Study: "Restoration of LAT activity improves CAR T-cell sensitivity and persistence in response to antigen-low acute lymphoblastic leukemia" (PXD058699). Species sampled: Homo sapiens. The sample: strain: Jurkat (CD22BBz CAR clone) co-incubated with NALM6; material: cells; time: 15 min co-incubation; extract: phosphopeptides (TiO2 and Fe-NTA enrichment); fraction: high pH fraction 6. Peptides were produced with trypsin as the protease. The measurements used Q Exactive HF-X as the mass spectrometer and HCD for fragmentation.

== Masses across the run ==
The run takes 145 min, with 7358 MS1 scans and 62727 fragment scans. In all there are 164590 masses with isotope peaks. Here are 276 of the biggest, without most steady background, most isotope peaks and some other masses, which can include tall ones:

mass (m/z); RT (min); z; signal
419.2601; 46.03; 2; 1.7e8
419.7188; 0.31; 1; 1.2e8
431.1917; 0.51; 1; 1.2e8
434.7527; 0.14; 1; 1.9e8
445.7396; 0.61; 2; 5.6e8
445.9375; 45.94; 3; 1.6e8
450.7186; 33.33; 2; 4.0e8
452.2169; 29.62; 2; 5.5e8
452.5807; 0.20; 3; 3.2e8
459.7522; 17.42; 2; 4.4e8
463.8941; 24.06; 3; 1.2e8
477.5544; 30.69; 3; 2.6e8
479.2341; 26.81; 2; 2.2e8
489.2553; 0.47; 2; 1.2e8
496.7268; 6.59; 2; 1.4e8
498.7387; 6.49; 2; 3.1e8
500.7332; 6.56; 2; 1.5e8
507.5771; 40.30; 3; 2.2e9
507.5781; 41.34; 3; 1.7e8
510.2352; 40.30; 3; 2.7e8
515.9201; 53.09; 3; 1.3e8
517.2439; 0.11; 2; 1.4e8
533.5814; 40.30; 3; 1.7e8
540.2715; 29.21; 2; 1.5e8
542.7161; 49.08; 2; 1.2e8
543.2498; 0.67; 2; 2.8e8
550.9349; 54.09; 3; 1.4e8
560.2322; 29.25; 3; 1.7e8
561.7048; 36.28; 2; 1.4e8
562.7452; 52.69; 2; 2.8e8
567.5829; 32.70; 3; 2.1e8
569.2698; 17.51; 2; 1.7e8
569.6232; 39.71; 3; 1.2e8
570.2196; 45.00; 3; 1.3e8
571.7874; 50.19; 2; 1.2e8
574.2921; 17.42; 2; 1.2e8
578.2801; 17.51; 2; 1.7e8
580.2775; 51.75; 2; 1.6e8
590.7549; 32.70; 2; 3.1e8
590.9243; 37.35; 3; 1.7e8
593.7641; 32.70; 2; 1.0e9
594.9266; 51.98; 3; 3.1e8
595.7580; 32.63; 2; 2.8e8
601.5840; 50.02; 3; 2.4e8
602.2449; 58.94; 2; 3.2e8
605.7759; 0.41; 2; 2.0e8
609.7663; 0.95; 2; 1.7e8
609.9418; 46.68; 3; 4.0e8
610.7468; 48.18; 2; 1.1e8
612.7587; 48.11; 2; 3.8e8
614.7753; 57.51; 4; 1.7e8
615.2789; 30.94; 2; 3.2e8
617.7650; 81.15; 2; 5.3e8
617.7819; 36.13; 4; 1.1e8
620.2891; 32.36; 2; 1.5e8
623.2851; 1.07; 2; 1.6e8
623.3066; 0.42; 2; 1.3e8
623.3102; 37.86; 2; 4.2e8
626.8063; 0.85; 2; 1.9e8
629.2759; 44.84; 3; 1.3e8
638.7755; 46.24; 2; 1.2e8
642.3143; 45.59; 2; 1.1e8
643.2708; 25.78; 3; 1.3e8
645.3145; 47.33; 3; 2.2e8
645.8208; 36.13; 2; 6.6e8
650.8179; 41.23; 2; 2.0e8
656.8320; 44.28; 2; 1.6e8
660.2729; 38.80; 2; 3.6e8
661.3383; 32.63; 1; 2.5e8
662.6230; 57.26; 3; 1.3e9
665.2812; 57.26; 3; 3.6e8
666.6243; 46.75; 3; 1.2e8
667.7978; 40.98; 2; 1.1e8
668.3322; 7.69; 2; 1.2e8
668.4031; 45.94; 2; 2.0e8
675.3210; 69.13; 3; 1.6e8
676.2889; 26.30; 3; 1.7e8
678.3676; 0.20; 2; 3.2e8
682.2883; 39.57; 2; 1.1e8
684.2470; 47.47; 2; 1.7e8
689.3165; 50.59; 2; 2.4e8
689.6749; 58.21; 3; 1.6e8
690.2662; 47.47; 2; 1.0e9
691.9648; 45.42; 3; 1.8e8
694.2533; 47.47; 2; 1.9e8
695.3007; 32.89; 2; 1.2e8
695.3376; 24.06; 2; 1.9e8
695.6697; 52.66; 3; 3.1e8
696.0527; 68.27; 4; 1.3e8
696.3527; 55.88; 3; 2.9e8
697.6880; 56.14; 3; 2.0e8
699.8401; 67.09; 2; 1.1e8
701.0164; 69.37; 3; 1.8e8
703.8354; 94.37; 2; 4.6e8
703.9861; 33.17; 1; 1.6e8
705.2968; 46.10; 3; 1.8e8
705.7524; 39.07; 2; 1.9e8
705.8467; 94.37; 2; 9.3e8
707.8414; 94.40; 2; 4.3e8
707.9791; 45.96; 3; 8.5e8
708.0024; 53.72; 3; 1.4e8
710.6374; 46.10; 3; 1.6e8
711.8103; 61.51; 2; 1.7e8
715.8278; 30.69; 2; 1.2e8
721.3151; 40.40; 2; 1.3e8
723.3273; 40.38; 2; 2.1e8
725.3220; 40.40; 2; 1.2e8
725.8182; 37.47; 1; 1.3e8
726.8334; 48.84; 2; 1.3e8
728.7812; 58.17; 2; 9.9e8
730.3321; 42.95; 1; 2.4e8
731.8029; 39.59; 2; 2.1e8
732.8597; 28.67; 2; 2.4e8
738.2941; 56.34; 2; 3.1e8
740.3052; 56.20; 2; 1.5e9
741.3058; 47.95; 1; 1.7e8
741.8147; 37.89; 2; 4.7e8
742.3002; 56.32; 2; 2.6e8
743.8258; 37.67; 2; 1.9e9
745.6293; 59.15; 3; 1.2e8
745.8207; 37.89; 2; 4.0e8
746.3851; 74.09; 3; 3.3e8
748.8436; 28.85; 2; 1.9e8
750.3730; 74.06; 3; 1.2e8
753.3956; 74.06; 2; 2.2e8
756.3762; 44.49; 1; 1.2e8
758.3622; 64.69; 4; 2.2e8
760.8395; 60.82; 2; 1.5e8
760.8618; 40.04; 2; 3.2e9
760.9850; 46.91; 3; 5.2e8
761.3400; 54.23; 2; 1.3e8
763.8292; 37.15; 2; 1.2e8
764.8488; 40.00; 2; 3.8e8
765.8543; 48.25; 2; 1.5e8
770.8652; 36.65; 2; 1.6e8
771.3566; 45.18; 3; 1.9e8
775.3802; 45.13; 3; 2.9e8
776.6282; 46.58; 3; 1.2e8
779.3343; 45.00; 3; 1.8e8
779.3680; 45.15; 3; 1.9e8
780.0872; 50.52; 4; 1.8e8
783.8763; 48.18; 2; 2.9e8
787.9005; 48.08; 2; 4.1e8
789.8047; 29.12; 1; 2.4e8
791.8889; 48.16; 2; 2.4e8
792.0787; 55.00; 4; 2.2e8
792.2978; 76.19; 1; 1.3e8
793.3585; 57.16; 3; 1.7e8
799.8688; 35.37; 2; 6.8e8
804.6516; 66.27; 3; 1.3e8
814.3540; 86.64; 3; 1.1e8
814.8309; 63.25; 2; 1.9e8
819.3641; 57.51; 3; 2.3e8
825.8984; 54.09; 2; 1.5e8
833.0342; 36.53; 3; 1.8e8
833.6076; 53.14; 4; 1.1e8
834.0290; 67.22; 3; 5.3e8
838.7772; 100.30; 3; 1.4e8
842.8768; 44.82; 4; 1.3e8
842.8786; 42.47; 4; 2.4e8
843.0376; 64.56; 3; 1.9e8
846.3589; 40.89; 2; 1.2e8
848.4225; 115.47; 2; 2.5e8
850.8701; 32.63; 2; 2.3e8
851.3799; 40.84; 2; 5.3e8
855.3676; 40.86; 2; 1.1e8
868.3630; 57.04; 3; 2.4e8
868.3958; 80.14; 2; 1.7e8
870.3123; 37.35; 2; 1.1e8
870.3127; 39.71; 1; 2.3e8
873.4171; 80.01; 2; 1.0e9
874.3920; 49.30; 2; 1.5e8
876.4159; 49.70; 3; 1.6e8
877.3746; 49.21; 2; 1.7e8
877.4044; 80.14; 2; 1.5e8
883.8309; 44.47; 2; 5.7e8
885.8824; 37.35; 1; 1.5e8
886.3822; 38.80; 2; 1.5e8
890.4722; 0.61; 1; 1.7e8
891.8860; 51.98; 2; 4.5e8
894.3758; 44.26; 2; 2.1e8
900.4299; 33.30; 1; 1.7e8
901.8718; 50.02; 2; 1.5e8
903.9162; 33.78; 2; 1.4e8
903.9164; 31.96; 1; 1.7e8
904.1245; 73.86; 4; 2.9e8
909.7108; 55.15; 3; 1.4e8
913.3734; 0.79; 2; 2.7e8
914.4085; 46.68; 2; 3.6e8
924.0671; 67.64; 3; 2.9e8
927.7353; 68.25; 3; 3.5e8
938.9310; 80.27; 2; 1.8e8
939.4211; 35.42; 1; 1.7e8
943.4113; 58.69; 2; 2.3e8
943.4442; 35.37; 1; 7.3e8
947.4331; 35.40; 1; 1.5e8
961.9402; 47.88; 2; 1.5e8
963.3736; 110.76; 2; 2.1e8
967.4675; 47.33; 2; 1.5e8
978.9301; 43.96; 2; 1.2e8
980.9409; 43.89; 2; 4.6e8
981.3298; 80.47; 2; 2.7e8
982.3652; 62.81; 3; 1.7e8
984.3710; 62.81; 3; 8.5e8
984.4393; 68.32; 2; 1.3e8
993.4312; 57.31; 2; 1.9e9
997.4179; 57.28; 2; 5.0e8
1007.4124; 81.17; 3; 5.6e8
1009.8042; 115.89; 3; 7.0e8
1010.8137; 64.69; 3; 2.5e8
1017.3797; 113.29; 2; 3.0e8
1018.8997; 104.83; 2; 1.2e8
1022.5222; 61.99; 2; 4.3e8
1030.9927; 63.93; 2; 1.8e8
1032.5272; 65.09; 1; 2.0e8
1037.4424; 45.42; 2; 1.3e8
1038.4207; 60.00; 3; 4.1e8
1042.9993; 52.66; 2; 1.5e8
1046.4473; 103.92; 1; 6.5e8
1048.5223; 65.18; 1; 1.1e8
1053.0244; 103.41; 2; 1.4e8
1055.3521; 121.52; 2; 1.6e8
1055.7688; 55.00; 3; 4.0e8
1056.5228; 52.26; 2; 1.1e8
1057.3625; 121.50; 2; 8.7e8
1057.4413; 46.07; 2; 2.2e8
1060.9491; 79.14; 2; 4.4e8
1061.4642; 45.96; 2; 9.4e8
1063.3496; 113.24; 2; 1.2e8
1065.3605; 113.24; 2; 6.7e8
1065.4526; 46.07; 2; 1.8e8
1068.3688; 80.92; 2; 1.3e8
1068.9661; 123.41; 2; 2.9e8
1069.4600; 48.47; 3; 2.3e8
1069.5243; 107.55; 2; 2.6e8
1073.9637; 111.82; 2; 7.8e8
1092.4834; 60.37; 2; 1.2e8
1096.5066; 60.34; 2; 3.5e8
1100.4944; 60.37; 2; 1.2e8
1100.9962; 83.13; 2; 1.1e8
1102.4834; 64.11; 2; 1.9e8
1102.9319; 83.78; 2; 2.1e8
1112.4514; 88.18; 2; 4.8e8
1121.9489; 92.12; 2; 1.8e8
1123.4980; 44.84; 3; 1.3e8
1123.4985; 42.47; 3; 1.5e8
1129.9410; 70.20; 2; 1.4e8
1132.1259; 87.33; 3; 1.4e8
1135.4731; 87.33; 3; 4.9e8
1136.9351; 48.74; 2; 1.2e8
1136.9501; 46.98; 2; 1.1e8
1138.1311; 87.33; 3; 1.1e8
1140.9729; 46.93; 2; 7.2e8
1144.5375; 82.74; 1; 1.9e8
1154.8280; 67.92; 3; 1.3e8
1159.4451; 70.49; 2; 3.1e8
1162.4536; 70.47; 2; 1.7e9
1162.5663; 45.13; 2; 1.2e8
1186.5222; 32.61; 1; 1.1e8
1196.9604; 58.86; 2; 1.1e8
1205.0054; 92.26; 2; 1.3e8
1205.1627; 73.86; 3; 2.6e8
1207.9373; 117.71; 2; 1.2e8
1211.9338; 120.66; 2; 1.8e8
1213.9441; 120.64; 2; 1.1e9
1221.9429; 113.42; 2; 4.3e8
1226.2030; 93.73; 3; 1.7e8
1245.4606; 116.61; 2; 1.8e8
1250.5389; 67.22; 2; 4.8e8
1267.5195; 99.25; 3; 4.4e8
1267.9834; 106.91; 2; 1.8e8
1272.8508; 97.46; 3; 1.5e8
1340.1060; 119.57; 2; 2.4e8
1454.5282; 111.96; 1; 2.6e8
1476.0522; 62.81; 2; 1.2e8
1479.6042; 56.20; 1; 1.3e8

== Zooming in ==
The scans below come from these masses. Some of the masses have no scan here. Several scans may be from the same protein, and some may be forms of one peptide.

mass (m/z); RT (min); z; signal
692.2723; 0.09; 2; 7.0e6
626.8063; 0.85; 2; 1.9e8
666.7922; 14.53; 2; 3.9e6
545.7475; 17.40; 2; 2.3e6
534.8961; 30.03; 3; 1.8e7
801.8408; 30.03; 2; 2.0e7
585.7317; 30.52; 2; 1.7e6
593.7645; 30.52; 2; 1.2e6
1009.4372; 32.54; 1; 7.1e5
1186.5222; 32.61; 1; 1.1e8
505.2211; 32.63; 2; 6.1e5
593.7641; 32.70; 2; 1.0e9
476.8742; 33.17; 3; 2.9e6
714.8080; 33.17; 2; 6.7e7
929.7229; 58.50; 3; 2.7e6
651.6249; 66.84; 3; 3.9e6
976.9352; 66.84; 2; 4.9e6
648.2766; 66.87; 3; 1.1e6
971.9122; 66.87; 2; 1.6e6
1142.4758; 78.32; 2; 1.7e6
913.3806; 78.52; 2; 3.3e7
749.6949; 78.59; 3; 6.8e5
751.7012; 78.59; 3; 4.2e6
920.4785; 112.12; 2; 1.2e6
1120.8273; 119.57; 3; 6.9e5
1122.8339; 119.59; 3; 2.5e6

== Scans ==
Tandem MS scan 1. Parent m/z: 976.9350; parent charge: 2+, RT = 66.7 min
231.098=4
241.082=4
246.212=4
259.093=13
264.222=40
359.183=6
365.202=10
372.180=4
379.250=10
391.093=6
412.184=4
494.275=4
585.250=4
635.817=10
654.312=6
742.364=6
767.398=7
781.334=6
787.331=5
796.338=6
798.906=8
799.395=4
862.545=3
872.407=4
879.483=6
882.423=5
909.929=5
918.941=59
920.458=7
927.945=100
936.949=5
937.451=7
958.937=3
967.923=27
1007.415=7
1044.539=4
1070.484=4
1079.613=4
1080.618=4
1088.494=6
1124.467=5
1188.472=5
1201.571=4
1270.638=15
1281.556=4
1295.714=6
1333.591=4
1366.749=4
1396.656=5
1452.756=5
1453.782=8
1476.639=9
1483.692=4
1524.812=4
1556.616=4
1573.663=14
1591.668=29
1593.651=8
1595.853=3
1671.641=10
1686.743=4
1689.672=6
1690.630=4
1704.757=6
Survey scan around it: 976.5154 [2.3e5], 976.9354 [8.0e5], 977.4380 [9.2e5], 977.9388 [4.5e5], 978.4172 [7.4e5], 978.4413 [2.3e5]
Explained peaks:
  264.222 y(2) +IK[Label:2H(4)]
  379.250 y(3) +D
  494.275 y(4) +D
  654.312 y(5) +C[Carbamidomethyl]
  767.398 y(6) +I
  882.423 y(7) +D
  1044.539 y(8) +R[Label:13C(6)]
  1270.638 y(10) +PE
  635.817 y(10)^2
  259.093 b(2) +EE
  372.180 b(3) +I
  1689.672 b(14)
  246.212 y(2)-H2O
  1396.656 y(12)-H3PO4
  1483.692 y(13)-H3PO4
  742.364 y(13)-H3PO4^2
  798.906 y(14)-H3PO4^2
  241.082 b(2)-H2O
  585.250 b(6)-H3PO4
  1088.494 b(10)-H3PO4
  1201.571 b(11)-H3PO4
  1281.556 b(11)-H2O
  1476.639 b(13)-H3PO4
  1556.616 b(13)-H2O
  1591.668 b(14)-H3PO4
  1671.641 b(14)-H2O
  796.338 b(14)-H3PO4^2
  1704.757 b(15)-H3PO4
  231.098 a(2)
  927.945 p-H3PO4^2
  967.923 p-H2O^2
  391.093 int C[Carbamidomethyl]DD
Match: EEISGS[Phospho]PER[Label:13C(6)]DIC[Carbamidomethyl]DDIK[Label:2H(4)]
Probability correct: 75%
Could also be: EEIS[Phospho]GSPER[Label:13C(6)]DIC[Carbamidomethyl]DDIK[Label:2H(4)], 25%
The site of the modification is ambiguous.
Protein: GON-4-like protein (GON4L, Q3T8J9)

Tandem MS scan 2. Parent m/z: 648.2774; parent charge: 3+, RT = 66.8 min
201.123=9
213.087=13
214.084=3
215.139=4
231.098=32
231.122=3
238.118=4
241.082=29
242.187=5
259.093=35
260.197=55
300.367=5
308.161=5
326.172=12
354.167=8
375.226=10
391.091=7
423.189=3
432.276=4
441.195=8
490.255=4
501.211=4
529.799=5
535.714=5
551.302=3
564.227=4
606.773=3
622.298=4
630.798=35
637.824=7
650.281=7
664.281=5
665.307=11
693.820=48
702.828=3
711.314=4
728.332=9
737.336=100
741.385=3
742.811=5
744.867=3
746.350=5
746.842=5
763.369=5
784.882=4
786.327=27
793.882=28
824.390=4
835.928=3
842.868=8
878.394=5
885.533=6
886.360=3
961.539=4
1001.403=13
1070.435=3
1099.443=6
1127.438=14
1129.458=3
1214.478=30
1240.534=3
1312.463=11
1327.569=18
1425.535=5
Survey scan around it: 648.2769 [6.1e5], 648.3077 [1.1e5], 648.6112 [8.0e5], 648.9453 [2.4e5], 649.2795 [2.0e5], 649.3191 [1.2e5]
Explained peaks:
  260.197 y(2) +IK
  375.226 y(3) +D
  490.255 y(4) +D
  650.281 y(5) +C[Carbamidomethyl]
  763.369 y(6) +I
  878.394 y(7) +D
  630.798 y(10)^2 +PER
  742.811 y(12)^2 +GS[Phospho]
  786.327 y(13)^2 +S
  842.868 y(14)^2 +I
  259.093 b(2) +EE
  242.187 y(2)-H2O
  746.350 y(6)-NH3
  665.307 y(11)-H3PO4^2
  693.820 y(12)-H3PO4^2
  737.336 y(13)-H3PO4^2
  793.882 y(14)-H3PO4^2
  241.082 b(2)-H2O
  354.167 b(3)-H2O
  441.195 b(4)-H2O
  231.098 a(2)
  201.123 int IS
  391.091 int C[Carbamidomethyl]DD
Match: EEISGS[Phospho]PERDIC[Carbamidomethyl]DDIK
Probability correct: 99%
Protein: GON-4-like protein (GON4L, Q3T8J9)

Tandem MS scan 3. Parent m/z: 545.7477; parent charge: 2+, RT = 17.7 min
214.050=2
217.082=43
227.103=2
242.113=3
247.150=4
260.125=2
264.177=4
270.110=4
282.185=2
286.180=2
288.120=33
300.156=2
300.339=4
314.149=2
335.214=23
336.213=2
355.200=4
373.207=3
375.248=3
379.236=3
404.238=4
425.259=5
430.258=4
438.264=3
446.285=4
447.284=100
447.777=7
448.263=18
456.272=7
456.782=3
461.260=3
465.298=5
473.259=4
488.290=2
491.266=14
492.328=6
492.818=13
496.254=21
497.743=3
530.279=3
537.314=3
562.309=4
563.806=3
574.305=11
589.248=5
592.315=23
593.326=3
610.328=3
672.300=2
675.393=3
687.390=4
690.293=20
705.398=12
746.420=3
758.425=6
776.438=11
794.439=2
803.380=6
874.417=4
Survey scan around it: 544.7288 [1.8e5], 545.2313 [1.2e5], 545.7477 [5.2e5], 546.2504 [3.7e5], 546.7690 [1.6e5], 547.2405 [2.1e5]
Explained peaks:
  335.214 y(3) +PGR[Label:13C(6)]
  589.248 y(5) +SS[Phospho]
  690.293 y(6) +T
  803.380 y(7) +L
  874.417 y(8) +A
  217.082 b(2) +TD
  288.120 b(3) +A
  404.238 y(4)-H3PO4
  491.266 y(5)-H3PO4
  592.315 y(6)-H3PO4
  705.398 y(7)-H3PO4
  776.438 y(8)-H3PO4
  270.110 b(3)-H2O
  260.125 a(3)
  286.180 int ALT
  300.156 int DAL
  373.207 int ALTS
Match: TDALTSS[Phospho]PGR[Label:13C(6)]
Probability correct: 90%
Could also be: TDALTS[Phospho]SPGR[Label:13C(6)], 10%
The site of the modification is ambiguous.
Protein: DNA replication licensing factor MCM2 (MCM2, P49736)

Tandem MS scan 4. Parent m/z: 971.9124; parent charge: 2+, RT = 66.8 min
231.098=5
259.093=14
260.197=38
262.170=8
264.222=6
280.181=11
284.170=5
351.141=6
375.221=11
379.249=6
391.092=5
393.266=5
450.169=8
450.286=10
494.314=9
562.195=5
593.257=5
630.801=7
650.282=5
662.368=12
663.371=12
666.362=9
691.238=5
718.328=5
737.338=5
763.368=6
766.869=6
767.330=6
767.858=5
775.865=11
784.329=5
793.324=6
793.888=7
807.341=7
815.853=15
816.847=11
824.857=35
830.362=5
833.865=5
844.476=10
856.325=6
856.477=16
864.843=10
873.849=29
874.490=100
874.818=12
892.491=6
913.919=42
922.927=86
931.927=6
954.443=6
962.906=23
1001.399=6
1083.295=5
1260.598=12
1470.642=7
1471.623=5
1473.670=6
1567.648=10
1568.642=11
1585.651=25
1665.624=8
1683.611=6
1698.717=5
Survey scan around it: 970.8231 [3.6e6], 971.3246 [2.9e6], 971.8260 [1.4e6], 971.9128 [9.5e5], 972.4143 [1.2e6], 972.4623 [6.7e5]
The same neutral mass as scan 2, in a different charge state and at about the same time. Recurring here: that scan's b(2), y(2), y(3), y(5), y(6) and y(10)^2.
Explained peaks:
  260.197 y(2) +IK
  375.221 y(3) +D
  650.282 y(5) +C[Carbamidomethyl]D
  763.368 y(6) +I
  1260.598 y(10)
  630.801 y(10)^2
  259.093 b(2) +EE
  1683.611 b(14)
  1473.670 y(13)-H3PO4
  737.338 y(13)-H3PO4^2
  793.888 y(14)-H3PO4^2
  833.865 y(14)-H2O^2
  1585.651 b(14)-H3PO4
  1665.624 b(14)-H2O
  793.324 b(14)-H3PO4^2
  1698.717 b(15)-H3PO4
  231.098 a(2)
  922.927 p-H3PO4^2
  962.906 p-H2O^2
  391.092 int C[Carbamidomethyl]DD
Match: EEISGS[Phospho]PERDIC[Carbamidomethyl]DDIK
Probability correct: 65%
Could also be: EEIS[Phospho]GSPERDIC[Carbamidomethyl]DDIK, 35%
The site of the modification is ambiguous.
Protein: GON-4-like protein (GON4L, Q3T8J9)

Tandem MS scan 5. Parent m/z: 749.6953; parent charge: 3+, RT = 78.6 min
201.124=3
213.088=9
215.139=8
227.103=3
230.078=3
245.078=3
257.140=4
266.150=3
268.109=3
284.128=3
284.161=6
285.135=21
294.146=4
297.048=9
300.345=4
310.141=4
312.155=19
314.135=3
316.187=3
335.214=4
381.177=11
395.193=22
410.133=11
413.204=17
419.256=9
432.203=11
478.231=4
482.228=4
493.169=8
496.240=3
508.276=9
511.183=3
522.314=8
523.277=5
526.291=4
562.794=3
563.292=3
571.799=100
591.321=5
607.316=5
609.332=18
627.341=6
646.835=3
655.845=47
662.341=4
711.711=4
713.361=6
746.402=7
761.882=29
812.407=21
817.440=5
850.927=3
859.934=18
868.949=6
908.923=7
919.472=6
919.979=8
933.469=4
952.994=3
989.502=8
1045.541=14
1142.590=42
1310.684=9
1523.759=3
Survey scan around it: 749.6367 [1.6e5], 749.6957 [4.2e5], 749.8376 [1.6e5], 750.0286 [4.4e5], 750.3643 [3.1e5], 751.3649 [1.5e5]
Explained peaks:
  522.314 y(4)
  746.402 y(6) +HS
  817.440 y(7) +A
  1045.541 y(9) +PM
  523.277 y(9)^2
  1142.590 y(10) +P
  571.799 y(10)^2
  607.316 y(11)^2 +A
  1310.684 y(12) +P
  655.845 y(12)^2
  713.361 y(13)^2 +D
  761.882 y(14)^2 +P
  812.407 y(15)^2 +T
  868.949 y(16)^2 +L
  919.472 y(17)^2 +T
  297.048 b(2) +S[Phospho]E
  410.133 b(3) +L
  511.183 b(4) +T
  562.794 y(10)-H2O^2
  563.292 y(10)-NH3^2
  646.835 y(12)-H2O^2
  859.934 y(16)-H2O^2
  312.155 b(3)-H3PO4
  413.204 b(4)-H3PO4
  493.169 b(4)-H2O
  526.291 b(5)-H3PO4
  627.341 b(6)-H3PO4
  213.088 int PD
  215.139 int LT
  266.150 int PAP
  310.141 int PDP
  314.135 int TPD
  316.187 int TLT
  381.177 int PDPA
  478.231 int PDPAP
  919.979 y(17)^2 M+1
Match: S[Phospho]ELTLTPDPAPPMAHSPLHR
Probability correct: 99%
Protein: Sphingosine kinase 2 (SPHK2, Q9NRA0)

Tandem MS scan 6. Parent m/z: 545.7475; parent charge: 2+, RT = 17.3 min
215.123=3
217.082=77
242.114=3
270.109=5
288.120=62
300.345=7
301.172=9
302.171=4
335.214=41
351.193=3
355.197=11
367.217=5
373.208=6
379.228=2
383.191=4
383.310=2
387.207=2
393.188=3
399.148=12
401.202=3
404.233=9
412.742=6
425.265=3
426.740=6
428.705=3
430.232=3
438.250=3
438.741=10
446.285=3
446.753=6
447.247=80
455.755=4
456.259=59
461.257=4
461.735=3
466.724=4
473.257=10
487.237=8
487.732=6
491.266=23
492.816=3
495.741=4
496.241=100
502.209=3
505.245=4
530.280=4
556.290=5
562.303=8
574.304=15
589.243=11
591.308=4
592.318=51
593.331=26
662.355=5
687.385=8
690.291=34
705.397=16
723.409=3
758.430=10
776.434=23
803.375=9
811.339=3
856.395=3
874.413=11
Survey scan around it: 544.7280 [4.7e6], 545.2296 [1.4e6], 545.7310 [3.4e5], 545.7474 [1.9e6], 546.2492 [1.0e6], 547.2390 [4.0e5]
The same precursor as scan 3 and at about the same time. The peaks in common include that scan's b(2), b(3), y(3), y(5), y(6), y(7) and y(8).
Explained peaks:
  335.214 y(3) +PGR[Label:13C(6)]
  502.209 y(4) +S[Phospho]
  589.243 y(5) +S
  690.291 y(6) +T
  803.375 y(7) +L
  874.413 y(8) +A
  217.082 b(2) +TD
  288.120 b(3) +A
  401.202 b(4) +L
  404.233 y(4)-H3PO4
  491.266 y(5)-H3PO4
  592.318 y(6)-H3PO4
  705.397 y(7)-H3PO4
  393.188 y(7)-H2O^2
  776.434 y(8)-H3PO4
  856.395 y(8)-H2O
  428.705 y(8)-H2O^2
  270.109 b(3)-H2O
  383.191 b(4)-H2O
  373.208 a(4)
  302.171 int LTS
Match: TDALTSS[Phospho]PGR[Label:13C(6)]
Probability correct: 98%
Protein: DNA replication licensing factor MCM2 (MCM2, P49736)

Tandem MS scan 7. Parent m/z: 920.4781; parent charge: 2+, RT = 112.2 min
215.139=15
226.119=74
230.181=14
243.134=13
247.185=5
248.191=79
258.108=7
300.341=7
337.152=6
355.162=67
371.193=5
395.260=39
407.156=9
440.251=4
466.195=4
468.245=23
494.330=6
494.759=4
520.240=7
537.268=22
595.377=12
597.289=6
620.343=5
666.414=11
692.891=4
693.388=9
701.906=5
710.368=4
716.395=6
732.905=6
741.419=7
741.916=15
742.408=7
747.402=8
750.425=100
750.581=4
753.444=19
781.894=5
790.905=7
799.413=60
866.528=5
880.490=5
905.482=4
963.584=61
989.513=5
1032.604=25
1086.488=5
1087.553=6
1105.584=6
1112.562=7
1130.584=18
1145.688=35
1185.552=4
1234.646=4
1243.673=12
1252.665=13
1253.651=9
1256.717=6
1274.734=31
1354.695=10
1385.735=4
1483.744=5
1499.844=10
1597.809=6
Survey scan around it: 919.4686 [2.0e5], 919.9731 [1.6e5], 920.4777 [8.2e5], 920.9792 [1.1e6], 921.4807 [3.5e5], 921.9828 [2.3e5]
Explained peaks:
  248.191 y(2) +PK[Label:2H(4)]
  395.260 y(3) +F
  494.330 y(4) +V
  595.377 y(5) +T
  666.414 y(6) +A
  753.444 y(7) +S
  866.528 y(8) +L
  963.584 y(9) +P
  1130.584 y(10) +S[Phospho]
  1243.673 y(11) +L
  1597.809 y(14) +PQE
  799.413 y(14)^2
  243.134 b(2) +LE
  468.245 b(4) +PQ
  597.289 b(5) +E
  710.368 b(6) +L
  230.181 y(2)-H2O
  1032.604 y(10)-H3PO4
  1112.562 y(10)-H2O
  1145.688 y(11)-H3PO4
  1274.734 y(12)-H3PO4
  1354.695 y(12)-H2O
  1483.744 y(13)-NH3
  701.906 y(13)-H3PO4^2
  1499.844 y(14)-H3PO4
  750.425 y(14)-H3PO4^2
  790.905 y(14)-NH3^2
  215.139 a(2)
  440.251 a(4)
  226.119 int PQ
  258.108 int QE
  337.152 int EPQ-H2O
  355.162 int EPQ
  371.193 int QEL
Match: LEPQELS[Phospho]PLSATVFPK[Label:2H(4)]
Probability correct: 99%
Protein: GON-4-like protein (GON4L, Q3T8J9) (or a close relative)

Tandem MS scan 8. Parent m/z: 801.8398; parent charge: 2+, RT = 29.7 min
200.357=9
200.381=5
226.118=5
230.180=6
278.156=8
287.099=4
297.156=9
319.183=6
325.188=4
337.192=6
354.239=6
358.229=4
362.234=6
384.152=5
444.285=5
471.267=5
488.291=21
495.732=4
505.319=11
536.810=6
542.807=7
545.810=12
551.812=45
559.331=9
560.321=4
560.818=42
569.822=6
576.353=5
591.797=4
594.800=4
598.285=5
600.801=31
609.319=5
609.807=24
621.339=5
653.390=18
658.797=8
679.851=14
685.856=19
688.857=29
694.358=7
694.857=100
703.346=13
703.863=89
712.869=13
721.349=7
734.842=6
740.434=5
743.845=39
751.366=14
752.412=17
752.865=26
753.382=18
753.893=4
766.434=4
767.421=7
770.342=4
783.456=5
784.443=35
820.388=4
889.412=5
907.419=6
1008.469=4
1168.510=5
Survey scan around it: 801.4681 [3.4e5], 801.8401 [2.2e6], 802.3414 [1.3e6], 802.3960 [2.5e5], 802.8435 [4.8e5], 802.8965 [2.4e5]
Explained peaks:
  751.366 y(6)
  658.797 y(11)^2
  287.099 b(3) +GND
  384.152 b(4) +P
  598.285 b(6) +LT
  1168.510 b(11)
  337.192 y(3)-H3PO4
  653.390 y(6)-H3PO4
  820.388 y(7)-H3PO4
  907.419 y(8)-H3PO4
  1008.469 y(9)-H3PO4
  609.807 y(11)-H3PO4^2
Match: GNDPLTSS[Phospho]PGR[Label:13C(6)]S[Phospho]SR[Label:13C(6)]
Probability correct: 45%
Could also be: GNDPLTSS[Phospho]PGR[Label:13C(6)]SS[Phospho]R[Label:13C(6)], 35%; GNDPLTS[Phospho]SPGR[Label:13C(6)]S[Phospho]SR[Label:13C(6)], 5%; GNDPLTS[Phospho]SPGR[Label:13C(6)]SS[Phospho]R[Label:13C(6)], 5%
The site of the modification is ambiguous.
Protein: DNA replication licensing factor MCM2 (MCM2, P49736)

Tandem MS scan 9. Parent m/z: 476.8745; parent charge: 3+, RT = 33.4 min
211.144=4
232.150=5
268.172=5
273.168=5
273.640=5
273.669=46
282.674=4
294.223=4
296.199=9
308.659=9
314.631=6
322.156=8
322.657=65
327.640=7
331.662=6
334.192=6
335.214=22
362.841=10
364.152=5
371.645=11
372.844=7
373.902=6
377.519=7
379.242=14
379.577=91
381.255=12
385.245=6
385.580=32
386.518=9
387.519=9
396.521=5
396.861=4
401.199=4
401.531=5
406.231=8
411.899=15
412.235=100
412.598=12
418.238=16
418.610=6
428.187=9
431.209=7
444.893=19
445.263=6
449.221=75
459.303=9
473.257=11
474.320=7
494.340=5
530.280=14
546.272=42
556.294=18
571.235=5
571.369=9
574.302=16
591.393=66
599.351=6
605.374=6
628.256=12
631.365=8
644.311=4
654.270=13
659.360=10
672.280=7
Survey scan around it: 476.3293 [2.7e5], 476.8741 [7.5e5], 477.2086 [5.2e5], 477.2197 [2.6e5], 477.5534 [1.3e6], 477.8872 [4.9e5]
Explained peaks:
  335.214 y(3) +PGR[Label:13C(6)]
  334.192 b(3) +R[Label:13C(6)]GN
  449.221 b(4) +D
  546.272 b(5) +P
  273.640 b(5)^2
  659.360 b(6) +L
  571.235 y(5)-H3PO4
  672.280 y(6)-H3PO4
  431.209 b(4)-H2O
  631.365 a(6)
Match: R[Label:13C(6)]GNDPLTS[Phospho]S[Phospho]PGR[Label:13C(6)]
Probability correct: 75%
Could also be: R[Label:13C(6)]GNDPLT[Phospho]SS[Phospho]PGR[Label:13C(6)], 20%
The site of the modification is ambiguous.
Protein: DNA replication licensing factor MCM2 (MCM2, P49736)

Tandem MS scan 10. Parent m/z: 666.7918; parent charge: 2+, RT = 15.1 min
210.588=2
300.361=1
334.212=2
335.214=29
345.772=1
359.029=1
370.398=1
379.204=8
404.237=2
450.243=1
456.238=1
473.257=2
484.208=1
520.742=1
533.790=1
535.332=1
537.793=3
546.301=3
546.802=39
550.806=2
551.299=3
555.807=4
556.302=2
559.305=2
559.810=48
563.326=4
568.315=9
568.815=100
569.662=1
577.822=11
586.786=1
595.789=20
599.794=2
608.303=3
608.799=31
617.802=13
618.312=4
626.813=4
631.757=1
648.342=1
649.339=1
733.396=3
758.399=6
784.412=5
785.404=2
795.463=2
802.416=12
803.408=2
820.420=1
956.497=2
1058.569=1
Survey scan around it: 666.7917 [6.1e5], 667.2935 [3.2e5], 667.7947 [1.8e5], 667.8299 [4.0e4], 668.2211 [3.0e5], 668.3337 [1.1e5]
Explained peaks:
  335.214 y(3) +PGR[Label:13C(6)]
  379.204 b(3) +R[Label:13C(6)]TD
  450.243 b(4) +A
  563.326 b(5) +L
  404.237 y(4)-H3PO4
  484.208 y(4)-H2O
  546.301 b(5)-NH3
  733.396 b(7)-H3PO4
  535.332 a(5)
  617.802 p-H3PO4^2
Match: R[Label:13C(6)]TDALTS[Phospho]S[Phospho]PGR[Label:13C(6)]
Probability correct: 30%
Could also be: R[Label:13C(6)]TDALT[Phospho]SS[Phospho]PGR[Label:13C(6)], 15%
The site of the modification is ambiguous.
Protein: DNA replication licensing factor MCM2 (MCM2, P49736), if the peptide is right

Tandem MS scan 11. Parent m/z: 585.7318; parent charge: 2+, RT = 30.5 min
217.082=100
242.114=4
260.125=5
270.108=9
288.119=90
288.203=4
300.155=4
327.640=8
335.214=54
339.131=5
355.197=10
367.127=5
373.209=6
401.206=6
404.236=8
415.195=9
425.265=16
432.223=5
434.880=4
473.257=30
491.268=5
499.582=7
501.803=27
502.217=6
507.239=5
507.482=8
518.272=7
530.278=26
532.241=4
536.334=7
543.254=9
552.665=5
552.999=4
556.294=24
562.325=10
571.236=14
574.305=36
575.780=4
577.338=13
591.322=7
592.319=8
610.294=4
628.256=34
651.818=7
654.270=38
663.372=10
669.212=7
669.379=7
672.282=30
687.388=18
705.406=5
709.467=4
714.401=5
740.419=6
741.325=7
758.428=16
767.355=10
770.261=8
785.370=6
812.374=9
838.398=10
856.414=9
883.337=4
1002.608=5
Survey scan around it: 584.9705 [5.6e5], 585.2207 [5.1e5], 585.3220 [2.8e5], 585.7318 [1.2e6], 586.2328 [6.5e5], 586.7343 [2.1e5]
Relative to scan 3, this peptide measures about 79.97 Da heavier. The peaks in common include that scan's b(2), b(3) and y(3). Shifted by that mass: that scan's y(5) to 669.212, y(6) to 770.261, y(7) to 883.337.
Explained peaks:
  335.214 y(3) +PGR[Label:13C(6)]
  502.217 y(4) +S[Phospho]
  669.212 y(5) +S[Phospho]
  770.261 y(6) +T
  883.337 y(7) +L
  217.082 b(2) +TD
  288.119 b(3) +A
  401.206 b(4) +L
  404.236 y(4)-H3PO4
  571.236 y(5)-H3PO4
  672.282 y(6)-H3PO4
  785.370 y(7)-H3PO4
  856.414 y(8)-H3PO4
  270.108 b(3)-H2O
  260.125 a(3)
  373.209 a(4)
  300.155 int DAL
Match: TDALTS[Phospho]S[Phospho]PGR[Label:13C(6)]
Probability correct: 95%
Protein: DNA replication licensing factor MCM2 (MCM2, P49736)

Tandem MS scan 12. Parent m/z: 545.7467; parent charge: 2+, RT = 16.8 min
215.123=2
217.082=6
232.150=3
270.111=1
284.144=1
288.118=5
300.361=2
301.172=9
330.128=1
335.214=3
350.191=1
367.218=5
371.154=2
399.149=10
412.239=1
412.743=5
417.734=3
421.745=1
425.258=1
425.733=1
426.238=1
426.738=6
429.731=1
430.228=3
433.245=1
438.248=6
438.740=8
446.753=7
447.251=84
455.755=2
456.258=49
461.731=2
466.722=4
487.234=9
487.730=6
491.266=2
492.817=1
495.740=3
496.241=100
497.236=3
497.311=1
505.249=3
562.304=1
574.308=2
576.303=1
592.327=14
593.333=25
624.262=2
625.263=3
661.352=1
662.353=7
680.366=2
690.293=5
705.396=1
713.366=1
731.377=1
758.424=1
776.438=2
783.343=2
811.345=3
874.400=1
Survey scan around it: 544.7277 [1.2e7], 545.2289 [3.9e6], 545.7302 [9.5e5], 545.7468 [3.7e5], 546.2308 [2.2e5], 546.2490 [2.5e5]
Explained peaks:
  335.214 y(3) +PGR[Label:13C(6)]
  690.293 y(6) +TSS[Phospho]
  874.400 y(8) +AL
  217.082 b(2) +TD
  288.118 b(3) +A
  491.266 y(5)-H3PO4
  705.396 y(7)-H3PO4
  776.438 y(8)-H3PO4
  270.111 b(3)-H2O
Match: TDALTSS[Phospho]PGR[Label:13C(6)]
Probability correct: 30%
Could also be: TDALTS[Phospho]SPGR[Label:13C(6)], 20%; TDALT[Phospho]SSPGR[Label:13C(6)], 10%
The site of the modification is ambiguous.
Protein: DNA replication licensing factor MCM2 (MCM2, P49736), if the peptide is right

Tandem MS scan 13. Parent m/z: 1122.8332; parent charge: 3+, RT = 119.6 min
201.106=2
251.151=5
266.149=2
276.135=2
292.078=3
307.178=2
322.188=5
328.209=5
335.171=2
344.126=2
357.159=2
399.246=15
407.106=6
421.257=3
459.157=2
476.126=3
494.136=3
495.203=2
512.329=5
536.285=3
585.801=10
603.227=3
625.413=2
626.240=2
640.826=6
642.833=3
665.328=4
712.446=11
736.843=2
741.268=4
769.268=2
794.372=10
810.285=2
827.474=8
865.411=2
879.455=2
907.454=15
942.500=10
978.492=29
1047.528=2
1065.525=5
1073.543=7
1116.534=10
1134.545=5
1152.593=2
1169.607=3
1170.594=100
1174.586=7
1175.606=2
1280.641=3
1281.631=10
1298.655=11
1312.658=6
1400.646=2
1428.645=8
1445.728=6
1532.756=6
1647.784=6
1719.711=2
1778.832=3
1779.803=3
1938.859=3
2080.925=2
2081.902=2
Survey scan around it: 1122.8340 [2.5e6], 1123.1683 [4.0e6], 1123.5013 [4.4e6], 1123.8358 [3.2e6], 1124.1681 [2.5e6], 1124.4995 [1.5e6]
Explained peaks:
  328.209 y(2) +FR[Label:13C(6)]
  399.246 y(3) +A
  512.329 y(4) +I
  625.413 y(5) +L
  712.446 y(6) +S
  827.474 y(7) +D
  942.500 y(8) +D
  1073.543 y(9) +M
  1170.594 y(10) +P
  585.801 y(10)^2
  1298.655 y(11) +Q
  1445.728 y(12) +F
  1532.756 y(13) +S
  1647.784 y(14) +D
  1778.832 y(15) +M
  1938.859 y(16) +C[Carbamidomethyl]
  251.151 b(2) +LH
  322.188 b(3) +A
  421.257 b(4) +V
  536.285 b(5) +D
  665.328 b(6) +E
  794.372 b(7) +E
  907.454 b(8) +L
  978.492 b(9) +A
  1065.525 b(10) +S
  1428.645 b(13) +S[Phospho]PV
  1719.711 b(15) +C[Carbamidomethyl]M
  1152.593 y(10)-H2O
  1280.641 y(11)-H2O
  1281.631 y(11)-NH3
  640.826 y(11)-H2O^2
  1134.545 b(11)-H3PO4
  879.455 a(8)
  1400.646 a(13)
  276.135 int FQ
  292.078 int C[Carbamidomethyl]M
  344.126 int PMD
  357.159 int PVC[Carbamidomethyl]
  407.106 int C[Carbamidomethyl]MD
  459.157 int PMDD
  494.136 int C[Carbamidomethyl]MDS
  603.227 int PVC[Carbamidomethyl]MD
Match: LHAVDEELASS[Phospho]PVC[Carbamidomethyl]MDSFQPMDDSLIAFR[Label:13C(6)]
Probability correct: 98%
Protein: GON-4-like protein (GON4L, Q3T8J9)

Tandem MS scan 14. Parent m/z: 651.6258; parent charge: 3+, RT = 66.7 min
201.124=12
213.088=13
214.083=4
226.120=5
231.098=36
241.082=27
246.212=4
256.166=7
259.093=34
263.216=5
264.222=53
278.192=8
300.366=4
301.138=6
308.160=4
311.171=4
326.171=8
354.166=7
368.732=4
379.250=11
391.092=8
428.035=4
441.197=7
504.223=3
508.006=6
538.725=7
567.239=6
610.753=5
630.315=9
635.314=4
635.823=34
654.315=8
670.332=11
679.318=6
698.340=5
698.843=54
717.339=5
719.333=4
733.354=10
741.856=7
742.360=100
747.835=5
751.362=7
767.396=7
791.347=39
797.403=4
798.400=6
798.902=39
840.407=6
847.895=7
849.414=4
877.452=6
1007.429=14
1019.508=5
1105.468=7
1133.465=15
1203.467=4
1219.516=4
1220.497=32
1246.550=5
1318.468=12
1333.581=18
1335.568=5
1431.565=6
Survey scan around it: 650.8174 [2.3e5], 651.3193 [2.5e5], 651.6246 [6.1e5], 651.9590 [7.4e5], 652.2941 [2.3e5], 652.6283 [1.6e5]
Compared with scan 2, the neutral mass is about 10.05 Da heavier. Shared peaks include scan 2's b(2). Moved by the same mass, divided by the ion's charge: that scan's y(10)^2 to 635.823, y(12)^2 to 747.835, y(13)^2 to 791.347, y(14)^2 to 847.895.
Explained peaks:
  264.222 y(2) +IK[Label:2H(4)]
  379.250 y(3) +D
  654.315 y(5) +C[Carbamidomethyl]D
  767.396 y(6) +I
  635.823 y(10)^2
  719.333 y(11)^2 +S[Phospho]
  747.835 y(12)^2 +G
  791.347 y(13)^2 +S
  847.895 y(14)^2 +I
  259.093 b(2) +EE
  246.212 y(2)-H2O
  670.332 y(11)-H3PO4^2
  698.843 y(12)-H3PO4^2
  742.360 y(13)-H3PO4^2
  798.902 y(14)-H3PO4^2
  241.082 b(2)-H2O
  354.166 b(3)-H2O
  441.197 b(4)-H2O
  231.098 a(2)
  201.124 int IS
  391.092 int C[Carbamidomethyl]DD
Match: EEISGS[Phospho]PER[Label:13C(6)]DIC[Carbamidomethyl]DDIK[Label:2H(4)]
Probability correct: 99%
Protein: GON-4-like protein (GON4L, Q3T8J9)

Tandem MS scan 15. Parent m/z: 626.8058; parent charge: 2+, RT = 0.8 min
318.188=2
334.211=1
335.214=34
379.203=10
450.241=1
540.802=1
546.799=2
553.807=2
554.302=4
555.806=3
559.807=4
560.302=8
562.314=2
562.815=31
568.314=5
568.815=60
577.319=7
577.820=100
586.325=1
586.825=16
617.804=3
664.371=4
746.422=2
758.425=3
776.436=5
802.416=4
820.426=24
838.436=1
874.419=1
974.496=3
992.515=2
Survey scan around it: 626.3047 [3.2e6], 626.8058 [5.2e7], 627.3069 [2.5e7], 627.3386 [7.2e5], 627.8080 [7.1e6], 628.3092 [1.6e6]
Compared with scan 3, the neutral mass is about 162.12 Da heavier. Recurring here: scan 3's y(3) and y(8). Moved by the same mass: scan 3's b(2) to 379.203 (b(3) here), b(3) to 450.241 (b(4) here).
Explained peaks:
  335.214 y(3) +PGR[Label:13C(6)]
  874.419 y(8)
  379.203 b(3) +R[Label:13C(6)]TD
  450.241 b(4) +A
  664.371 b(6) +LT
  318.188 y(3)-NH3
  776.436 y(8)-H3PO4
  992.515 y(10)-H3PO4
  820.426 b(8)-H3PO4
  974.496 b(10)-H3PO4
  577.820 p-H3PO4^2
  617.804 p-H2O^2
Match: R[Label:13C(6)]TDALTSS[Phospho]PGR[Label:13C(6)]
Probability correct: 80%
Could also be: R[Label:13C(6)]TDALTS[Phospho]SPGR[Label:13C(6)], 10%
The site of the modification is ambiguous.
Protein: DNA replication licensing factor MCM2 (MCM2, P49736)

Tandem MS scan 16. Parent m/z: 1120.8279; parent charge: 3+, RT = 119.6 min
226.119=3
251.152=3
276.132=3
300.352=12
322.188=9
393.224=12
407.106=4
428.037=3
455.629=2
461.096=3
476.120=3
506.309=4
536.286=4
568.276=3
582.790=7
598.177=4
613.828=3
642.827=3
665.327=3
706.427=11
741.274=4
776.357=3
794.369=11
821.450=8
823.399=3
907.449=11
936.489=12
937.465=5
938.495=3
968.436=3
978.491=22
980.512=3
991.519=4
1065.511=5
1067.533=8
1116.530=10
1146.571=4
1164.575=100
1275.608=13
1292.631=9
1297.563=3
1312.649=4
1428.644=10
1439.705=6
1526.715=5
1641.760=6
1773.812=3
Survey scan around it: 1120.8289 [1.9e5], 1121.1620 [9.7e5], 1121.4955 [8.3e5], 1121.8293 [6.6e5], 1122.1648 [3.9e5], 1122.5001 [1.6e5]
Compared with scan 13, this peptide measures about 6.02 Da lighter. The peaks in common include scan 13's b(2), b(3), b(5), b(6), b(7), b(8), b(9) and b(13). Moved by the same mass: scan 13's y(3) to 393.224, y(4) to 506.309, y(6) to 706.427, y(7) to 821.450, y(8) to 936.489.
Explained peaks:
  393.224 y(3) +AFR
  506.309 y(4) +I
  706.427 y(6) +SL
  821.450 y(7) +D
  936.489 y(8) +D
  1164.575 y(10) +PM
  582.790 y(10)^2
  1292.631 y(11) +Q
  1439.705 y(12) +F
  1641.760 y(14) +DS
  251.152 b(2) +LH
  322.188 b(3) +A
  536.286 b(5) +VD
  665.327 b(6) +E
  794.369 b(7) +E
  907.449 b(8) +L
  978.491 b(9) +A
  1428.644 b(13)
  1146.571 y(10)-H2O
  1275.608 y(11)-NH3
  776.357 b(7)-H2O
  226.119 int QP
  407.106 int C[Carbamidomethyl]MD
Match: LHAVDEELASS[Phospho]PVC[Carbamidomethyl]MDSFQPMDDSLIAFR
Probability correct: 95%
Protein: GON-4-like protein (GON4L, Q3T8J9)

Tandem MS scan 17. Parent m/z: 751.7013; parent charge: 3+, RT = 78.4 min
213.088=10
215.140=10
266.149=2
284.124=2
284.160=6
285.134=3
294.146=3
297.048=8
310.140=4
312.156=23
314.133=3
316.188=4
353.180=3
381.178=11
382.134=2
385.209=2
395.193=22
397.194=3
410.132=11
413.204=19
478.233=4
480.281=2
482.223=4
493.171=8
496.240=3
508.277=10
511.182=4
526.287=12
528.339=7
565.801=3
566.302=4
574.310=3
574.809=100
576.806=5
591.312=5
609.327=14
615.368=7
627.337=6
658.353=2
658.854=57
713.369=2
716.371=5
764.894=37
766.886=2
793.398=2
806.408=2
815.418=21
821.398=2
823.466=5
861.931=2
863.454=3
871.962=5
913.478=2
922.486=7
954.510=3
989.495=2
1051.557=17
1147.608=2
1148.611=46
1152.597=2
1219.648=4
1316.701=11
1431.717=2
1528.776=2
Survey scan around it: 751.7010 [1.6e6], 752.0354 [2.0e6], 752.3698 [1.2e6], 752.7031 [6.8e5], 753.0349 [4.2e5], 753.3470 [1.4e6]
Relative to scan 5, this peptide measures about 6.02 Da heavier. Recurring here: that scan's b(2), b(3) and b(4). Shifted by that mass, divided by the ion's charge: scan 5's y(4) to 528.339, y(7) to 823.466, y(9) to 1051.557, y(9)^2 to 526.287, y(10) to 1148.611.
Explained peaks:
  528.339 y(4)
  615.368 y(5) +S
  823.466 y(7) +AH
  954.510 y(8) +M
  1051.557 y(9) +P
  526.287 y(9)^2
  1148.611 y(10) +P
  574.809 y(10)^2
  1219.648 y(11) +A
  1316.701 y(12) +P
  658.854 y(12)^2
  1431.717 y(13) +D
  716.371 y(13)^2
  1528.776 y(14) +P
  764.894 y(14)^2
  815.418 y(15)^2 +T
  871.962 y(16)^2 +L
  922.486 y(17)^2 +T
  297.048 b(2) +S[Phospho]E
  410.132 b(3) +L
  511.182 b(4) +T
  565.801 y(10)-H2O^2
  806.408 y(15)-H2O^2
  863.454 y(16)-NH3^2
  913.478 y(17)-H2O^2
  312.156 b(3)-H3PO4
  413.204 b(4)-H3PO4
  493.171 b(4)-H2O
  627.337 b(6)-H3PO4
  382.134 a(3)
  213.088 int PD
  215.140 int LT
  266.149 int PAP
  284.124 int DPA
  310.140 int PDP
  314.133 int TPD
  316.188 int TLT
  381.178 int PDPA
  397.194 int APPM
  478.233 int PDPAP
  566.302 y(10)-H2O^2 M+1
Match: S[Phospho]ELTLTPDPAPPMAHSPLHR[Label:13C(6)]
Probability correct: 99%
Protein: Sphingosine kinase 2 (SPHK2, Q9NRA0)

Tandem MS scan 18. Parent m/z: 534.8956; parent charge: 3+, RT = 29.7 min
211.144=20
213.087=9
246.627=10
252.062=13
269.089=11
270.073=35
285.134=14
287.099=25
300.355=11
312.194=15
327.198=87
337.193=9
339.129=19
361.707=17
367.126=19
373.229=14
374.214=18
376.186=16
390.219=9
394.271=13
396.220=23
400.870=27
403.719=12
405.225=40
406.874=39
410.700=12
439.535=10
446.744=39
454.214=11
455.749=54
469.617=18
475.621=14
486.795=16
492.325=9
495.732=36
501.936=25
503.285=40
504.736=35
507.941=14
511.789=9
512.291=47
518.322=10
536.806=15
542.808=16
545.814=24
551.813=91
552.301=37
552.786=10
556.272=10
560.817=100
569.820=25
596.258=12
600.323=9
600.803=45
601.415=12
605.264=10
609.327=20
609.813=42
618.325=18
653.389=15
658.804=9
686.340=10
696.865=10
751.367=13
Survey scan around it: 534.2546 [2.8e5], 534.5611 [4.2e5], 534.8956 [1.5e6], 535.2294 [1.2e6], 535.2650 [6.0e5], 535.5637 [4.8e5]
Explained peaks:
  751.367 y(6)
  376.186 y(6)^2
  658.804 y(11)^2
  439.535 y(11)^3
  287.099 b(3) +GND
  337.193 y(3)-H3PO4
  653.389 y(6)-H3PO4
  327.198 y(6)-H3PO4^2
  410.700 y(7)-H3PO4^2
  454.214 y(8)-H3PO4^2
  504.736 y(9)-H3PO4^2
  609.813 y(11)-H3PO4^2
  269.089 b(3)-H2O
  270.073 b(3)-NH3
  367.126 b(4)-NH3
  312.194 int PLT
Match: GNDPLTSS[Phospho]PGR[Label:13C(6)]SS[Phospho]R[Label:13C(6)]
Probability correct: 40%
Could also be: GNDPLTSS[Phospho]PGR[Label:13C(6)]S[Phospho]SR[Label:13C(6)], 35%; GNDPLTS[Phospho]SPGR[Label:13C(6)]SS[Phospho]R[Label:13C(6)], 5%
The site of the modification is ambiguous.
Protein: DNA replication licensing factor MCM2 (MCM2, P49736), if the peptide is right

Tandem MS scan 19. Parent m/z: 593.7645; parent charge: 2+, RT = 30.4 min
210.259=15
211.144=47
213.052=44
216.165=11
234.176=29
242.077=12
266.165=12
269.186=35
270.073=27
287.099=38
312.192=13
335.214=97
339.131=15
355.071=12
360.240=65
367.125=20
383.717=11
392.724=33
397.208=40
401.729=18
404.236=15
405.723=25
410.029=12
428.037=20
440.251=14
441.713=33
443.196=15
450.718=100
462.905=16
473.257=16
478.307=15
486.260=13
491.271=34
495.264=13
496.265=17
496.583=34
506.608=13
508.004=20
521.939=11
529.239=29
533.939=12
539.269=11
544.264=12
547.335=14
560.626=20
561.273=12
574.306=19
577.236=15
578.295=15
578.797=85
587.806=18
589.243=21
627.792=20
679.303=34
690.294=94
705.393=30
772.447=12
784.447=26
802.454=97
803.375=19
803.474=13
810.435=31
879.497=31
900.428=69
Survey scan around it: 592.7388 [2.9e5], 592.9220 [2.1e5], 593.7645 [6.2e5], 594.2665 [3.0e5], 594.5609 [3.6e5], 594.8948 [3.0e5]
Explained peaks:
  335.214 y(3) +PGR[Label:13C(6)]
  589.243 y(5) +SS[Phospho]
  690.294 y(6) +T
  803.375 y(7) +L
  900.428 y(8) +P
  450.718 y(8)^2
  287.099 b(3) +GND
  404.236 y(4)-H3PO4
  491.271 y(5)-H3PO4
  705.393 y(7)-H3PO4
  802.454 y(8)-H3PO4
  401.729 y(8)-H3PO4^2
  441.713 y(8)-H2O^2
  270.073 b(3)-NH3
  367.125 b(4)-NH3
  312.192 int PLT
Match: GNDPLTSS[Phospho]PGR[Label:13C(6)]
Probability correct: 95%
Protein: DNA replication licensing factor MCM2 (MCM2, P49736)

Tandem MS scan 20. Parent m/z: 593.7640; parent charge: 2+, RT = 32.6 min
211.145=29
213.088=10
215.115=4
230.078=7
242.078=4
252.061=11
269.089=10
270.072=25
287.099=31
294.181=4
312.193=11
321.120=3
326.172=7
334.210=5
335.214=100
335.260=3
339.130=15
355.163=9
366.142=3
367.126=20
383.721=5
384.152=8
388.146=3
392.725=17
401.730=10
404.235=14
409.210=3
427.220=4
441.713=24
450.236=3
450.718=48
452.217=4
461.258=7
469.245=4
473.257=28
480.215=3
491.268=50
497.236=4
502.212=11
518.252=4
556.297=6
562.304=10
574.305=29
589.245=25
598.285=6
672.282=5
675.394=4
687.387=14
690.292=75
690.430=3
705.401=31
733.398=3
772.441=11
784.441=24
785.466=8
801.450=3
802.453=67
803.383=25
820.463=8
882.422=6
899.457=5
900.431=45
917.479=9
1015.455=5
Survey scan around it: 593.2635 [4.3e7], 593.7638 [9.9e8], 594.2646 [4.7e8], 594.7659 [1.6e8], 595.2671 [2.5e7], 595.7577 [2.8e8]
Same precursor as scan 19, but 2 min later. Recurring here: scan 19's b(3), y(3), y(5), y(6), y(7), y(8) and y(8)^2.
Explained peaks:
  335.214 y(3) +PGR[Label:13C(6)]
  502.212 y(4) +S[Phospho]
  589.245 y(5) +S
  690.292 y(6) +T
  803.383 y(7) +L
  900.431 y(8) +P
  450.718 y(8)^2
  1015.455 y(9) +D
  287.099 b(3) +GND
  384.152 b(4) +P
  497.236 b(5) +L
  598.285 b(6) +T
  404.235 y(4)-H3PO4
  491.268 y(5)-H3PO4
  672.282 y(6)-H2O
  705.401 y(7)-H3PO4
  802.453 y(8)-H3PO4
  882.422 y(8)-H2O
  401.730 y(8)-H3PO4^2
  441.713 y(8)-H2O^2
  917.479 y(9)-H3PO4
  269.089 b(3)-H2O
  270.072 b(3)-NH3
  366.142 b(4)-H2O
  367.126 b(4)-NH3
  469.245 a(5)
  211.145 int PL
  213.088 int DP
  230.078 int ND
  294.181 int PLT-H2O
  312.193 int PLT
  326.172 int DPL
  427.220 int DPLT
Match: GNDPLTSS[Phospho]PGR[Label:13C(6)]
Probability correct: 99%
Protein: DNA replication licensing factor MCM2 (MCM2, P49736)

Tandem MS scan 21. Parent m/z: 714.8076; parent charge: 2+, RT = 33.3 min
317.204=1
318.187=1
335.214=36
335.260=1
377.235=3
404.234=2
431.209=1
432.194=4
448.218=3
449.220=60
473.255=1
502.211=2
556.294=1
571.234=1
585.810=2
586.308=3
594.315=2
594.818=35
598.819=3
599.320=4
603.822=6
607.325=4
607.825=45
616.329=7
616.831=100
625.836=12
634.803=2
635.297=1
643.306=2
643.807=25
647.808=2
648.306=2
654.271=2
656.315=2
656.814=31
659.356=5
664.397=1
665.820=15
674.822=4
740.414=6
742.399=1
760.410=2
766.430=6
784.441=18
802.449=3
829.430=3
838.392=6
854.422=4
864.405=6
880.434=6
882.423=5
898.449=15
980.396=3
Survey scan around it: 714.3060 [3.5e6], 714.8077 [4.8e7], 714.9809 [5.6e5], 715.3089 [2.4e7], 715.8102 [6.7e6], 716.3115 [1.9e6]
Explained peaks:
  335.214 y(3) +PGR[Label:13C(6)]
  502.211 y(4) +S[Phospho]
  980.396 y(8)
  449.220 b(4)
  659.356 b(6) +PL
  760.410 b(7) +T
  317.204 y(3)-H2O
  318.187 y(3)-NH3
  404.234 y(4)-H3PO4
  571.234 y(5)-H3PO4
  882.423 y(8)-H3PO4
  431.209 b(4)-H2O
  432.194 b(4)-NH3
  742.399 b(7)-H2O
  829.430 b(8)-H3PO4
  665.820 p-H3PO4^2
Match: R[Label:13C(6)]GNDPLTS[Phospho]S[Phospho]PGR[Label:13C(6)]
Probability correct: 90%
Protein: DNA replication licensing factor MCM2 (MCM2, P49736)

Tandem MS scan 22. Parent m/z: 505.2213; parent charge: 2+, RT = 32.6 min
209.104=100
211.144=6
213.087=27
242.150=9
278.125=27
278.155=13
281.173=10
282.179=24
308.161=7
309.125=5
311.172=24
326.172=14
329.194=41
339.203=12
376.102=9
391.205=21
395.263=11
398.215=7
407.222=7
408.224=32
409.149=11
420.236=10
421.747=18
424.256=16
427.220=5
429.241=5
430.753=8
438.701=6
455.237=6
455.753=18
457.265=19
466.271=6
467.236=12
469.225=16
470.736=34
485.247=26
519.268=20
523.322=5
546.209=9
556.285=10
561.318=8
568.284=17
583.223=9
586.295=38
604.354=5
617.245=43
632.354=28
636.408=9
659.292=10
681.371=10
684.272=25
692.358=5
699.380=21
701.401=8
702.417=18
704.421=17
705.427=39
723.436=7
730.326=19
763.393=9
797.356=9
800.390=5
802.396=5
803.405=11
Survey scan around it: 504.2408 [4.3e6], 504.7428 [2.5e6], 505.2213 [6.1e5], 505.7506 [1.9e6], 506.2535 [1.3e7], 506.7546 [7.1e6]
Explained peaks:
  329.194 y(3) +PGR
  583.223 y(5) +SS[Phospho]
  684.272 y(6) +T
  797.356 y(7) +L
  213.087 b(2) +DP
  326.172 b(3) +L
  427.220 b(4) +T
  398.215 y(4)-H3PO4
  485.247 y(5)-H3PO4
  586.295 y(6)-H3PO4
  699.380 y(7)-H3PO4
  438.701 y(8)-H2O^2
  308.161 b(3)-H2O
Match: DPLTSS[Phospho]PGR
Probability correct: 90%
Could also be: DPLTS[Phospho]SPGR, 5%
The site of the modification is ambiguous.
Protein: DNA replication licensing factor MCM2 (MCM2, P49736)

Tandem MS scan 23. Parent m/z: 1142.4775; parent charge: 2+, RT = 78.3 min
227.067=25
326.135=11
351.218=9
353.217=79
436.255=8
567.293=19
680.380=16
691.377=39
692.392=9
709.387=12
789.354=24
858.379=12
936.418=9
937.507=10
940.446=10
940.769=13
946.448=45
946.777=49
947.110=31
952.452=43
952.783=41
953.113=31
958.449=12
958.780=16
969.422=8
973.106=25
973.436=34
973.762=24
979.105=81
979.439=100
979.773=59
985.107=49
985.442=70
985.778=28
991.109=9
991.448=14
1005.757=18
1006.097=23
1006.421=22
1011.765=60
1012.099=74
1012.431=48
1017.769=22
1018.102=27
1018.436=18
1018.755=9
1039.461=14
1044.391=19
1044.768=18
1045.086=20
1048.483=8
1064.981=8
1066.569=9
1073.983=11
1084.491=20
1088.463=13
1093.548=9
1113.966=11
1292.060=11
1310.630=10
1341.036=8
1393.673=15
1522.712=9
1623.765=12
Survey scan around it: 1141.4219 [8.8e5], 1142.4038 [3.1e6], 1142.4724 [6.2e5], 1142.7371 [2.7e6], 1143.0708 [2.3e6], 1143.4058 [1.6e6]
Explained peaks:
  351.218 y(3) +AEK[Label:2H(4)]
  567.293 y(5) +SE
  680.380 y(6) +L
  937.507 y(9) +SGI
  1066.569 y(10) +E
  1310.630 y(12) +DE
  1393.673 y(13)-H3PO4
  1522.712 y(14)-H3PO4
  1623.765 y(15)-H3PO4
Match: QSSEMTET[Phospho]DEESGILSEAEK[Label:2H(4)]
Probability correct: 60%
Could also be: QSSEMT[Phospho]ETDEESGILSEAEK[Label:2H(4)], 10%
The site of the modification is ambiguous.
Protein: GON-4-like protein (GON4L, Q3T8J9), if the peptide is right

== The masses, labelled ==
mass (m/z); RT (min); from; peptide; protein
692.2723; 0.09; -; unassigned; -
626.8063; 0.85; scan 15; R[Label:13C(6)]TDALTSS[Phospho]PGR[Label:13C(6)] (site uncertain); MCM2
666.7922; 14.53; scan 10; R[Label:13C(6)]TDALTS[Phospho]S[Phospho]PGR[Label:13C(6)] (only a guess); MCM2, if the peptide is right
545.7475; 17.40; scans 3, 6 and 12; TDALTSS[Phospho]PGR[Label:13C(6)]; MCM2
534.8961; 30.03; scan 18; GNDPLTSS[Phospho]PGR[Label:13C(6)]SS[Phospho]R[Label:13C(6)] (only a guess); MCM2, if the peptide is right
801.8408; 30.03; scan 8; GNDPLTSS[Phospho]PGR[Label:13C(6)]S[Phospho]SR[Label:13C(6)] (site uncertain); MCM2
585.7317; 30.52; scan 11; TDALTS[Phospho]S[Phospho]PGR[Label:13C(6)]; MCM2
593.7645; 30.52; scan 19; GNDPLTSS[Phospho]PGR[Label:13C(6)]; MCM2
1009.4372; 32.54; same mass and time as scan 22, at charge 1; DPLTSS[Phospho]PGR (site uncertain); MCM2
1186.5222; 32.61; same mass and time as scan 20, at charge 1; GNDPLTSS[Phospho]PGR[Label:13C(6)]; MCM2
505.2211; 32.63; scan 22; DPLTSS[Phospho]PGR (site uncertain); MCM2
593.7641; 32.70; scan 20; GNDPLTSS[Phospho]PGR[Label:13C(6)]; MCM2
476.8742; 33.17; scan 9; R[Label:13C(6)]GNDPLTS[Phospho]S[Phospho]PGR[Label:13C(6)] (site uncertain); MCM2
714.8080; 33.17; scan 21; R[Label:13C(6)]GNDPLTS[Phospho]S[Phospho]PGR[Label:13C(6)]; MCM2
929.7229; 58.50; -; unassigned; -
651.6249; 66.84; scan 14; EEISGS[Phospho]PER[Label:13C(6)]DIC[Carbamidomethyl]DDIK[Label:2H(4)]; GON4L
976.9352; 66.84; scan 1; EEISGS[Phospho]PER[Label:13C(6)]DIC[Carbamidomethyl]DDIK[Label:2H(4)] (site uncertain); GON4L
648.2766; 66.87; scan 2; EEISGS[Phospho]PERDIC[Carbamidomethyl]DDIK; GON4L
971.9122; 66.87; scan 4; EEISGS[Phospho]PERDIC[Carbamidomethyl]DDIK (site uncertain); GON4L
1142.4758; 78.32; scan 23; QSSEMTET[Phospho]DEESGILSEAEK[Label:2H(4)] (uncertain); GON4L, if the peptide is right
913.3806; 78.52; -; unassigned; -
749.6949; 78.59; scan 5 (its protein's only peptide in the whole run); S[Phospho]ELTLTPDPAPPMAHSPLHR; SPHK2 (rests on one peptide)
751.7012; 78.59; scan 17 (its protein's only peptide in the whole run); S[Phospho]ELTLTPDPAPPMAHSPLHR[Label:13C(6)]; SPHK2 (rests on one peptide)
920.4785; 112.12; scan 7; LEPQELS[Phospho]PLSATVFPK[Label:2H(4)]; GON4L (or a close relative)
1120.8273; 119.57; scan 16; LHAVDEELASS[Phospho]PVC[Carbamidomethyl]MDSFQPMDDSLIAFR; GON4L
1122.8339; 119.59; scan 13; LHAVDEELASS[Phospho]PVC[Carbamidomethyl]MDSFQPMDDSLIAFR[Label:13C(6)]; GON4L

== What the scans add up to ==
- Scans 1, 2, 4, 7, 13, 14 and 16: 3 peptides of GON-4-like protein (GON4L, Q3T8J9). These scans cover residues 466-494, 1249-1264 and 1334-1349 of its 2241 residues. 1 of the peptides could also come from a close relative. Scan 23 may belong here too.
- Scans 3, 6, 8, 9, 11, 15, 19, 20, 21 and 22: 6 peptides of DNA replication licensing factor MCM2 (MCM2, P49736). These scans cover residues 19-44 of its 904 residues. Scans 10, 12 and 18 may belong here too.